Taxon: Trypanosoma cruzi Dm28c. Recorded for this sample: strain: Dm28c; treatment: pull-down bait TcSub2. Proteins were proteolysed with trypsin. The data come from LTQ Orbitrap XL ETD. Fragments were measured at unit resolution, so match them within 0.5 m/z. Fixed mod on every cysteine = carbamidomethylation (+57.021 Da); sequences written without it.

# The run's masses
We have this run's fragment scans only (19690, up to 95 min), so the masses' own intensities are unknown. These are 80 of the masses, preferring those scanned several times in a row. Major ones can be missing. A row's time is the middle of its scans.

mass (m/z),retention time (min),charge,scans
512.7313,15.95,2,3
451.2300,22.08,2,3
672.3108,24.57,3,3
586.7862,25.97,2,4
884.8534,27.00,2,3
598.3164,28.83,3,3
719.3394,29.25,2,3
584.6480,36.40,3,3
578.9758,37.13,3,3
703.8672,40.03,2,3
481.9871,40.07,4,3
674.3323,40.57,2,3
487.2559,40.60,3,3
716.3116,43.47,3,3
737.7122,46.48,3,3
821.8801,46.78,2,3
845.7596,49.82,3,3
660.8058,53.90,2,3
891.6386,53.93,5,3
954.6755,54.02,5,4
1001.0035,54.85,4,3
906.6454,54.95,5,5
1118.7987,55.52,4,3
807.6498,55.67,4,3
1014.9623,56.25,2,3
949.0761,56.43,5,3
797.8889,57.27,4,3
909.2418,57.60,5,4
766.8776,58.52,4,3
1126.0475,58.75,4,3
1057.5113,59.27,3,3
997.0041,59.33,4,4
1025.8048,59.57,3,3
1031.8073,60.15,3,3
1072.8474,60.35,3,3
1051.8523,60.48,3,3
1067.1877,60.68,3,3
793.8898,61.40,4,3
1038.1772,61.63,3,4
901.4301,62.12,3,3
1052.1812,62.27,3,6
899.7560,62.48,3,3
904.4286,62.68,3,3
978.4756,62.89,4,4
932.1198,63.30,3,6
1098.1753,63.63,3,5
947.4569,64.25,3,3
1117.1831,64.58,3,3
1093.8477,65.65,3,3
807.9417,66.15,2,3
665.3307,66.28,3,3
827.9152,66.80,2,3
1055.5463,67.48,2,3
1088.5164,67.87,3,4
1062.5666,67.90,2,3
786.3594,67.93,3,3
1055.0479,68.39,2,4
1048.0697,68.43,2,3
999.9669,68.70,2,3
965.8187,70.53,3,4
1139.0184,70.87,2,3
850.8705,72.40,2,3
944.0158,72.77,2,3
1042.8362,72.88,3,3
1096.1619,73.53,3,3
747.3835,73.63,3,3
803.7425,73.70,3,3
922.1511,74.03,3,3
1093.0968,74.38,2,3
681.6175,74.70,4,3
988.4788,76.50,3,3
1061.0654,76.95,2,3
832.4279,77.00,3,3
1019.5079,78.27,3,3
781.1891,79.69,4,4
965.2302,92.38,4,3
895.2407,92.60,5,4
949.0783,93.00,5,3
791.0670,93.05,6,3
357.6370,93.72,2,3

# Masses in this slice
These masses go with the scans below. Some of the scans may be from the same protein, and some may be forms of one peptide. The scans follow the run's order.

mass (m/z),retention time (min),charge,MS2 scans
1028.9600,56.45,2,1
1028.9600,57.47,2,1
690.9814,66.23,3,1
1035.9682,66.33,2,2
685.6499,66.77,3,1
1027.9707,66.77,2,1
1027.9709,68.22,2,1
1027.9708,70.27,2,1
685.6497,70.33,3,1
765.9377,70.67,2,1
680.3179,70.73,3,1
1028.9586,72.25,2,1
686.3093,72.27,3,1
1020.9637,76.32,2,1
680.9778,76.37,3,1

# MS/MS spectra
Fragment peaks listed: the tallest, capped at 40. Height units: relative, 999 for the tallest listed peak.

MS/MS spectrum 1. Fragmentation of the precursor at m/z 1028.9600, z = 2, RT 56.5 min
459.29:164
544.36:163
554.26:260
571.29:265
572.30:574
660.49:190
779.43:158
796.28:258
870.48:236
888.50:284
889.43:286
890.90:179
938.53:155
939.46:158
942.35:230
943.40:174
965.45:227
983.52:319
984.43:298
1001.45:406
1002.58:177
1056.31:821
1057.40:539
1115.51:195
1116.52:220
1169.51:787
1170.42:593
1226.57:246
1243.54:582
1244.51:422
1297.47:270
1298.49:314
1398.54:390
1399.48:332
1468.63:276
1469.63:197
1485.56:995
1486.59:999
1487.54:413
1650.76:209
Match: ELTDISTQLNQS[Formyl]QYM[Oxidation]NQ, 90%
Source protein: RNA helicase (TCDM_04204, V5B1V6)
Assignments:
459.29	b4
544.36	a5
554.26	b5-H2O
571.29	y4
572.30	b5
796.28	y6-H2O
870.48	b8-H2O
888.50	b8
942.35	y7
943.40	y7+i
983.52	b9-H2O
1001.45	b9
1002.58	b9+i
1056.31	y8
1057.40	y8+i
1115.51	b10
1169.51	y9
1170.42	y9+i
1226.57	b11-NH3
1243.54	b11
1244.51	b11+i
1297.47	y10
1398.54	y11
1399.48	y11+i
1468.63	b13-H2O
1485.56	y12
1486.59	b13
1487.54	b13+i

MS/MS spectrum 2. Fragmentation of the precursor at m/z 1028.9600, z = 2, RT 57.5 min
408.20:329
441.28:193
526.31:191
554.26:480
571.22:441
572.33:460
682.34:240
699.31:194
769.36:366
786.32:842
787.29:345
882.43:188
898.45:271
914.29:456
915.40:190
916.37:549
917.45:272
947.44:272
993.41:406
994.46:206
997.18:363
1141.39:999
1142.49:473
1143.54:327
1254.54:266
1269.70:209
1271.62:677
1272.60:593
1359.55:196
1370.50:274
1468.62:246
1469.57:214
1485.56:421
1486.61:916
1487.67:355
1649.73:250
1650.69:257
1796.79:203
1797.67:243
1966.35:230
Same precursor as scan 1. A modification may sit on another residue here, which would move the fragments between the two sites. Recurring here: scan 1's b5, b13, y4 and y12.
Match: ELTDIS[Formyl]TQLNQSQYM[Oxidation]NQ, 80%; or ELTDIST[Formyl]QLNQSQYM[Oxidation]NQ, 10%
Source protein: RNA helicase (TCDM_04204, V5B1V6)
Assignments for the first candidate:
408.20	y3
441.28	b4-H2O
554.26	b5-H2O
571.22	y4
572.33	b5
699.31	y5
786.32	y6
787.29	y6+i
898.45	b8-H2O
914.29	y7
915.40	y7+i
916.37	b8
917.45	b8+i
1141.39	y9
1142.49	y9+i
1254.54	b11-NH3
1269.70	y10
1271.62	b11
1272.60	b11+i
1370.50	y11
1468.62	b13-H2O or y12-NH3
1485.56	y12
1486.61	b13
1487.67	b13+i
1649.73	b14
1650.69	b14+i
1796.79	b15
1797.67	b15+i

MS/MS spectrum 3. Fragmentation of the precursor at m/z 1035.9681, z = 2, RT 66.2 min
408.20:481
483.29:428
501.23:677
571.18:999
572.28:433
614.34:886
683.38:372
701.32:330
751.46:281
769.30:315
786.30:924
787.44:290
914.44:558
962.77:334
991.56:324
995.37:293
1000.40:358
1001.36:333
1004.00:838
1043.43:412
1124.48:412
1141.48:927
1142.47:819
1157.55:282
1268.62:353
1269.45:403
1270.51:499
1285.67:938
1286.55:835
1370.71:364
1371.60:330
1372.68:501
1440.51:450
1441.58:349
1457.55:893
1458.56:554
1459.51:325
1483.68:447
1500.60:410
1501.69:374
Match: [Acetyl]-ELTDISTQLNQSQYM[Oxidation]NQ, 85%; or anything else, 15%
Source protein: RNA helicase (TCDM_04204, V5B1V6)
Assignments:
408.20	y3
483.29	b4-H2O
501.23	b4
571.18	y4
572.28	y4+i
614.34	b5
683.38	b6-H2O
701.32	b6
786.30	y6
787.44	y6+i
914.44	y7
1043.43	b9
1141.48	y9
1142.47	y9+i
1157.55	b10
1269.45	y10
1285.67	b11
1286.55	b11+i
1370.71	y11
1371.60	y11+i
1372.68	b12
1457.55	y12
1458.56	y12+i
1500.60	b13
1501.69	b13+i

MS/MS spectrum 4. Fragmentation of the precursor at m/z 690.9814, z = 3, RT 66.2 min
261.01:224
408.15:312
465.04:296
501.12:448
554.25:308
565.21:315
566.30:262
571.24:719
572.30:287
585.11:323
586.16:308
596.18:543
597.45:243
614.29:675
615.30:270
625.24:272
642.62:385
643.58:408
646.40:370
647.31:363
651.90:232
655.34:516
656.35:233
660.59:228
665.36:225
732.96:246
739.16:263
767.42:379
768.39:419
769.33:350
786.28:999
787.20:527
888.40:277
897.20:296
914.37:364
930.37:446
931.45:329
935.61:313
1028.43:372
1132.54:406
Same neutral mass as scan 3, at another charge and at about the same time. Recurring here: that scan's b4, b5, y3, y4, y6 and y7.
Match: [Acetyl]-ELTDISTQLNQSQYM[Oxidation]NQ, 90%
Source protein: RNA helicase (TCDM_04204, V5B1V6)
Assignments:
261.01	y2
408.15	y3
501.12	b4
571.24	y4
572.30	y4+i
614.29	b5
615.30	b5+i
643.58	b11²⁺
786.28	y6
787.20	y6+i
897.20	b15-H2O²⁺ or y7-NH3
914.37	y7
930.37	b8
931.45	b8+i
1028.43	y8

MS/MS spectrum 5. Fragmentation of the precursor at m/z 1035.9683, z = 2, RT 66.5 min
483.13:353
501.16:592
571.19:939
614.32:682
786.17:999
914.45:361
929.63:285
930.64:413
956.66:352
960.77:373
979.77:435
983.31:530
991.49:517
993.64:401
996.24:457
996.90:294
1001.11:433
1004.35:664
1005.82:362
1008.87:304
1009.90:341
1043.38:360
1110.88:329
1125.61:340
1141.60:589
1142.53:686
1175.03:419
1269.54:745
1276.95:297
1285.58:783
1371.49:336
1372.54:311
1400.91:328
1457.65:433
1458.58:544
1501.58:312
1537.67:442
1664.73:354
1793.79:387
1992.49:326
The same neutral mass as scan 4, at another charge and at about the same time. Shared peaks include scan 4's b4, b5, y4, y6 and y7.
Match: [Acetyl]-ELTDISTQLNQSQYM[Oxidation]NQ, 90%
Source protein: RNA helicase (TCDM_04204, V5B1V6)
Assignments:
483.13	b4-H2O
501.16	b4
571.19	y4
614.32	b5
786.17	y6
914.45	y7
1043.38	b9
1141.60	y9
1269.54	y10
1285.58	b11
1457.65	y12
1793.79	b15-NH3

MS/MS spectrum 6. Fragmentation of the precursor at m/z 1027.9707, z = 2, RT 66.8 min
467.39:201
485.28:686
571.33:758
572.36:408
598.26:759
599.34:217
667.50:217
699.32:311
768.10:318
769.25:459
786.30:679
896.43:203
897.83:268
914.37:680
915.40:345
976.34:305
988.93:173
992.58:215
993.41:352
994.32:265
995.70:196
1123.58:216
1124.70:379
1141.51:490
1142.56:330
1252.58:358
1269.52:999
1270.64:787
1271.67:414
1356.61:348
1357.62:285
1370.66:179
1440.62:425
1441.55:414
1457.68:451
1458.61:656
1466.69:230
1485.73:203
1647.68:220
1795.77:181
Against scan 3, this peptide measures about 15.99 Da lighter. Recurring here: that scan's y4, y6, y7, y9, y10, y11 and y12. Shifted by that mass: scan 3's b4 to 485.28, b5 to 598.26, b12 to 1356.61.
Match: [Delta:H(2)C(2)]-ELTDISTQLNQSQYM[Oxidation]NQ, 85%; or anything else, 15%
Source protein: RNA helicase (TCDM_04204, V5B1V6)
Assignments:
485.28	b4
571.33	y4
598.26	b5
599.34	b5+i
699.32	y5
786.30	y6
896.43	b8-H2O
914.37	y7
915.40	y7+i
1123.58	b10-H2O
1141.51	y9
1142.56	y9+i
1269.52	y10
1270.64	y10+i
1356.61	b12
1357.62	b12+i
1370.66	y11
1440.62	y12-NH3
1441.55	y12-NH3+i
1457.68	y12
1466.69	b13-H2O
1647.68	b14

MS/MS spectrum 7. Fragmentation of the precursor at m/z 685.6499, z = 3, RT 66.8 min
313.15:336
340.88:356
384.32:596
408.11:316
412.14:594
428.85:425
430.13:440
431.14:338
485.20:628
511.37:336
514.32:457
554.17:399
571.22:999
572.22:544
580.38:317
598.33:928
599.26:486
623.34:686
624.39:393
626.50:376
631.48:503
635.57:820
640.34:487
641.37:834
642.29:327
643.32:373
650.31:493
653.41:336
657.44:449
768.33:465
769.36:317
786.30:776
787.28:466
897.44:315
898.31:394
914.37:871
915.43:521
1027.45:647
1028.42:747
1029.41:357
Match: [Delta:H(2)C(2)]-ELTDISTQLNQSQYM[Oxidation]NQ, 35%; or anything else, 65%
Source protein: RNA helicase (TCDM_04204, V5B1V6), if the peptide is right
Assignments:
408.11	y3
485.20	b4
514.32	b9²⁺
571.22	y4
598.33	b5
599.26	b5+i
635.57	b11²⁺
786.30	y6
787.28	y6+i
914.37	y7
915.43	y7+i
1027.45	b9
1028.42	y8
1029.41	y8+i

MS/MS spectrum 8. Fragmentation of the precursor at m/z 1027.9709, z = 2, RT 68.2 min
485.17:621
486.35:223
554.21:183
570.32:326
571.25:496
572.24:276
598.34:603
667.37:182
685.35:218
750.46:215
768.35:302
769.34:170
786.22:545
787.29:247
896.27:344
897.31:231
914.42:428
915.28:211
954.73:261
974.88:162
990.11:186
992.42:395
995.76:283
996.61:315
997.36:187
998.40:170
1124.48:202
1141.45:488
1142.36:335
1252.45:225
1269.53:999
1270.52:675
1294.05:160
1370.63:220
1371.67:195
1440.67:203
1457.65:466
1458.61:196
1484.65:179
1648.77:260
Same precursor as scan 6. Shared peaks include that scan's b4, b5, y4, y9, y10, y11 and y12.
Match: [Delta:H(2)C(2)]-ELTDISTQLNQSQYM[Oxidation]NQ, 80%; or anything else, 20%
Source protein: RNA helicase (TCDM_04204, V5B1V6), if the peptide is right
Assignments:
485.17	b4
486.35	b4+i
554.21	y4-NH3
570.32	a5
571.25	y4
598.34	b5
667.37	b6-H2O
685.35	b6
768.35	b7-H2O
769.34	b7-H2O+i
786.22	y6 or b7
896.27	b8-H2O or y7-H2O
914.42	y7 or b8
1124.48	b10-NH3 or y9-NH3
1141.45	y9
1142.36	y9+i
1252.45	y10-NH3 or b11-NH3
1269.53	y10
1270.52	y10+i
1370.63	y11
1371.67	y11+i
1440.67	y12-NH3
1457.65	y12
1458.61	y12+i
1484.65	b13

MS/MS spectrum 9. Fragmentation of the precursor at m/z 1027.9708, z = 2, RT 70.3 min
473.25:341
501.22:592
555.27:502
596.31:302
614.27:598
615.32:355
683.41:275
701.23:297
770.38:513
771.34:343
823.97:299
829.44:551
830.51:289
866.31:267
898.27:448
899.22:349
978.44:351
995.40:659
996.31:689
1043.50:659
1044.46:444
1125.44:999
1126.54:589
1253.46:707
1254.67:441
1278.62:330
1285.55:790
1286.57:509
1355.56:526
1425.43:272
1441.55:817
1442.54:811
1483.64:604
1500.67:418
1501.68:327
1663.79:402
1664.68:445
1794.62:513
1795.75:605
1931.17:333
Against scan 3, this peptide measures about 15.99 Da lighter. The peaks in common include that scan's b4, b5, b6, b9, b11 and b13. Shifted by that mass: scan 3's y4 to 555.27, y6 to 770.38, y7 to 898.27, y9 to 1125.44, y10 to 1253.46.
Match: [Acetyl]-ELTDISTQLNQSQYMNQ, 85%; or anything else, 15%
Source protein: RNA helicase (TCDM_04204, V5B1V6)
Assignments:
501.22	b4
555.27	y4
596.31	b5-H2O
614.27	b5
683.41	b6-H2O or y5
701.23	b6
770.38	y6
898.27	y7
1043.50	b9
1044.46	b9+i
1125.44	y9
1126.54	y9+i
1253.46	y10
1285.55	b11
1286.57	b11+i
1355.56	b12-NH3
1441.55	y12
1442.54	y12+i
1483.64	b13-NH3
1500.67	b13
1501.68	b13+i
1663.79	b14
1664.68	b14+i

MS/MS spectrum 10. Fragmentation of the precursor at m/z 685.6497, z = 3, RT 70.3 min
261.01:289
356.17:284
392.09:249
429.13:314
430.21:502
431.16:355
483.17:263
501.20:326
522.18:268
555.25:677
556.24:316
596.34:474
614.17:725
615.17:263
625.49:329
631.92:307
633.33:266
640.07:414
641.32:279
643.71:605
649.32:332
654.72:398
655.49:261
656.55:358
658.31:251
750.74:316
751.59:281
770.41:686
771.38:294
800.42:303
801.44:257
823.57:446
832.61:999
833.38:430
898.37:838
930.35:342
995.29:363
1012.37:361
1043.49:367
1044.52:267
Same neutral mass as scan 9, in a different charge state and at about the same time. The peaks in common include that scan's b4, b5, b9, y4, y6 and y7.
Match: [Acetyl]-ELTDISTQLNQSQYMNQ, 85%; or anything else, 15%
Source protein: RNA helicase (TCDM_04204, V5B1V6)
Assignments:
261.01	y2
392.09	y3
483.17	b4-H2O
501.20	b4
522.18	b9²⁺
555.25	y4
556.24	y4+i
614.17	b5
615.17	b5+i
643.71	b11²⁺
750.74	b13²⁺
770.41	y6
771.38	y6+i
823.57	b14-H2O²⁺
832.61	b14²⁺
898.37	y7
930.35	b8
1012.37	y8
1043.49	b9
1044.52	b9+i

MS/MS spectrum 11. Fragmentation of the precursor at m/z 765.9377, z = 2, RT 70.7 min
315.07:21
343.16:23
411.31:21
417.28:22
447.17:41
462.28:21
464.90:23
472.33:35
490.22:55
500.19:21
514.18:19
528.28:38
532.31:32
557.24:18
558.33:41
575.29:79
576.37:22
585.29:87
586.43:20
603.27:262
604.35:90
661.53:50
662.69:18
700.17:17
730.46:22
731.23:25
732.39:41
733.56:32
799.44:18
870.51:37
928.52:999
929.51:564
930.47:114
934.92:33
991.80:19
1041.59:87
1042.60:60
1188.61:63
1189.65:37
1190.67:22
Match: ADGVFIPVAPYLLR, 99%
Source protein: Nucleolar complex protein 2 (TCDM_09885, V5B4B0)
Assignments:
315.07	a4
343.16	b4
462.28	a5
464.90	y8²⁺
472.33	b5-H2O
490.22	b5
575.29	a6
585.29	b6-H2O
586.43	b6-H2O+i
603.27	b6
604.35	b6+i
730.46	y13²⁺
732.39	y6
799.44	b8
870.51	b9
928.52	y8
929.51	y8+i
1041.59	y9
1042.60	y9+i
1188.61	y10
1189.65	y10+i

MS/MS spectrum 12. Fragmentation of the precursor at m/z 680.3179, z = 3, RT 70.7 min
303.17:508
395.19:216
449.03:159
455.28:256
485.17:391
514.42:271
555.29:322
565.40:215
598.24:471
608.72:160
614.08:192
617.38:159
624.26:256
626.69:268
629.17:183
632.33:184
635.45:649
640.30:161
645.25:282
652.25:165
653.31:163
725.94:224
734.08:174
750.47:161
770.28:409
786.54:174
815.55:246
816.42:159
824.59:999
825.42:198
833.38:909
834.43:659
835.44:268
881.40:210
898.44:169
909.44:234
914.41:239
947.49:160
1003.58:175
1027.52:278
Compared with scan 6, the neutral mass is about 15.99 Da lighter. Shared peaks include scan 6's b4 and b5. Moved by the same mass: that scan's y4 to 555.29, y6 to 770.28, y7 to 898.44.
Match: [Delta:H(2)C(2)]-ELTDISTQLNQSQYMNQ, 90%
Source protein: RNA helicase (TCDM_04204, V5B1V6)
Assignments:
485.17	b4
514.42	b9²⁺
555.29	y4
598.24	b5
635.45	b11²⁺
770.28	y6
815.55	b14-H2O²⁺
824.59	b14²⁺
898.44	y7
914.41	b8
1027.52	b9

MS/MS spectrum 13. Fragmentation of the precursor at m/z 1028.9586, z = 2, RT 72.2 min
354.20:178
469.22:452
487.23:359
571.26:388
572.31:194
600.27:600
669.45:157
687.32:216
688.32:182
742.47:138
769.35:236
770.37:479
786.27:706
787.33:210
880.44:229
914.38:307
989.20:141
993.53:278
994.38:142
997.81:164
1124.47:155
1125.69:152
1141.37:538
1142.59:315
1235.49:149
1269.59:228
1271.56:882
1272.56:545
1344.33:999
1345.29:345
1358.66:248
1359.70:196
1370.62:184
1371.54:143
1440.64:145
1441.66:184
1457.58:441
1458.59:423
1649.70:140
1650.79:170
Relative to scan 6, this peptide measures about 1.98 Da heavier. Recurring here: scan 6's y4, y6, y7, y9, y10, y11 and y12.
Match: [Formyl]-ELTDISTQLNQSQYM[Oxidation]NQ, 85%; or anything else, 15%
Source protein: RNA helicase (TCDM_04204, V5B1V6)
Assignments:
354.20	b3-H2O
469.22	b4-H2O
487.23	b4
571.26	y4
600.27	b5
669.45	b6-H2O
687.32	b6
769.35	y6-NH3
770.37	b7-H2O
786.27	y6
787.33	y6+i
914.38	y7
1124.47	y9-NH3
1141.37	y9
1269.59	y10
1271.56	b11
1272.56	b11+i
1358.66	b12
1359.70	b12+i
1370.62	y11
1371.54	y11+i
1440.64	y12-NH3
1457.58	y12
1458.59	y12+i
1649.70	b14
1650.79	b14+i

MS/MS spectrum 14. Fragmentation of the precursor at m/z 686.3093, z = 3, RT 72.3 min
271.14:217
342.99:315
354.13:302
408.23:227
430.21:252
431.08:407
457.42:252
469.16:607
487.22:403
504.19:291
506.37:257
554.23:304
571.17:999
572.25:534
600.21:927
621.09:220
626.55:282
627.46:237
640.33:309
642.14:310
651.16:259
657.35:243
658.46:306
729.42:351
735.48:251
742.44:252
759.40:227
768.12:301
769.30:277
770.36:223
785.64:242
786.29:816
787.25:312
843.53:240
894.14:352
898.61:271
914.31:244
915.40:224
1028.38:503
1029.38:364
The same neutral mass as scan 13, at another charge and at about the same time. The peaks in common include that scan's b4, b5, y4, y6 and y7.
Match: [Formyl]-ELTDISTQLNQSQYM[Oxidation]NQ, 90%
Source protein: RNA helicase (TCDM_04204, V5B1V6)
Assignments:
271.14	b2
354.13	b3-H2O
408.23	y3
469.16	b4-H2O
487.22	b4
506.37	b9-H2O²⁺
571.17	y4
600.21	b5
786.29	y6
787.25	y6+i
914.31	y7
1028.38	y8
1029.38	y8+i

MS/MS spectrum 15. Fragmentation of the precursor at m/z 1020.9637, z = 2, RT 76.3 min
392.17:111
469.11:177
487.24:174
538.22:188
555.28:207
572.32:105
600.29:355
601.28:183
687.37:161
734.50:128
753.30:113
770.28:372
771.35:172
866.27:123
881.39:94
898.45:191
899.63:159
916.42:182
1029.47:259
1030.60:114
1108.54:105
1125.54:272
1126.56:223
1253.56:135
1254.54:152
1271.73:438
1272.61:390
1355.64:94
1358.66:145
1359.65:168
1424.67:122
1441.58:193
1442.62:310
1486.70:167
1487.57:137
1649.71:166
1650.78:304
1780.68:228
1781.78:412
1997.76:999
Relative to scan 13, the neutral mass is about 15.99 Da lighter. Shared peaks include scan 13's b4, b5, b6, b11, b12 and b14. Moved by the same mass: scan 13's y4 to 555.28, y6 to 770.28, y9 to 1125.54, y10 to 1253.56, y12 to 1441.58.
Match: [Formyl]-ELTDISTQLNQSQYMNQ, 75%; or ELT[Formyl]DISTQLNQSQYMNQ, 10%; or anything else, 15%
Source protein: RNA helicase (TCDM_04204, V5B1V6)
Assignments for the first candidate:
392.17	y3
469.11	b4-H2O
487.24	b4
538.22	y4-NH3
555.28	y4
572.32	a5
600.29	b5
601.28	b5+i
687.37	b6
753.30	y6-NH3
770.28	y6
771.35	y6+i
881.39	y7-NH3
898.45	y7 or b8-H2O
916.42	b8
1029.47	b9
1030.60	b9+i
1108.54	y9-NH3
1125.54	y9
1253.56	y10
1254.54	b11-NH3
1271.73	b11
1272.61	b11+i
1358.66	b12
1424.67	y12-NH3
1441.58	y12
1486.70	b13
1487.57	b13+i
1649.71	b14
1780.68	b15

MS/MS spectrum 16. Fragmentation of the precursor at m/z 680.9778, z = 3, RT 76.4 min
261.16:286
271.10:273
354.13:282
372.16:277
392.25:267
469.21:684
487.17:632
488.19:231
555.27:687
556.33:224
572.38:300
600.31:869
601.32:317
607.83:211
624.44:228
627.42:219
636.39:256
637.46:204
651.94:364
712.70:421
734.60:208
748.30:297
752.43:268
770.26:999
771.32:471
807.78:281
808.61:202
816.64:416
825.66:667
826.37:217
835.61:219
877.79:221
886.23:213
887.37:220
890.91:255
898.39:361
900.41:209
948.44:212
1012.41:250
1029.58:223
Against scan 13, the neutral mass is about 15.99 Da lighter. The peaks in common include that scan's b4 and b5. Moved by the same mass: that scan's y4 to 555.27, y6 to 770.26, y7 to 898.39.
Match: [Formyl]-ELTDISTQLNQSQYMNQ, 90%
Source protein: RNA helicase (TCDM_04204, V5B1V6)
Assignments:
261.16	y2
271.10	b2
354.13	b3-H2O
372.16	b3
392.25	y3
469.21	b4-H2O
487.17	b4
488.19	b4+i
555.27	y4
556.33	y4+i
572.38	b10²⁺
600.31	b5
601.32	b5+i
636.39	b11²⁺
770.26	y6
771.32	y6+i
816.64	b14-H2O²⁺
825.66	b14²⁺
890.91	b15²⁺
898.39	y7
1012.41	y8
1029.58	b9

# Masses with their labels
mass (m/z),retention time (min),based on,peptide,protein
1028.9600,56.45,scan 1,ELTDISTQLNQS[Formyl]QYM[Oxidation]NQ,RNA helicase (V5B1V6)
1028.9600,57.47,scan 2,ELTDIS[Formyl]TQLNQSQYM[Oxidation]NQ (site uncertain),RNA helicase (V5B1V6)
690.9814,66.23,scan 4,[Acetyl]-ELTDISTQLNQSQYM[Oxidation]NQ,RNA helicase (V5B1V6)
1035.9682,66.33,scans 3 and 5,[Acetyl]-ELTDISTQLNQSQYM[Oxidation]NQ,RNA helicase (V5B1V6)
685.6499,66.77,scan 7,[Delta:H(2)C(2)]-ELTDISTQLNQSQYM[Oxidation]NQ (only a guess),"RNA helicase (V5B1V6), if the peptide is right"
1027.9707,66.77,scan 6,[Delta:H(2)C(2)]-ELTDISTQLNQSQYM[Oxidation]NQ,RNA helicase (V5B1V6)
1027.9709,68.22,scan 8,[Delta:H(2)C(2)]-ELTDISTQLNQSQYM[Oxidation]NQ (uncertain),"RNA helicase (V5B1V6), if the peptide is right"
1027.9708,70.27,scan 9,[Acetyl]-ELTDISTQLNQSQYMNQ,RNA helicase (V5B1V6)
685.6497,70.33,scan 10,[Acetyl]-ELTDISTQLNQSQYMNQ,RNA helicase (V5B1V6)
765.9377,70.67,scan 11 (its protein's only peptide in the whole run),ADGVFIPVAPYLLR,Nucleolar complex protein 2 (V5B4B0) (rests on one peptide)
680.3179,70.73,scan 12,[Delta:H(2)C(2)]-ELTDISTQLNQSQYMNQ,RNA helicase (V5B1V6)
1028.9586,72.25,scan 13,[Formyl]-ELTDISTQLNQSQYM[Oxidation]NQ,RNA helicase (V5B1V6)
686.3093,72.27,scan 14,[Formyl]-ELTDISTQLNQSQYM[Oxidation]NQ,RNA helicase (V5B1V6)
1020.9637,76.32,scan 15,[Formyl]-ELTDISTQLNQSQYMNQ (site uncertain),RNA helicase (V5B1V6)
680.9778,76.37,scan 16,[Formyl]-ELTDISTQLNQSQYMNQ,RNA helicase (V5B1V6)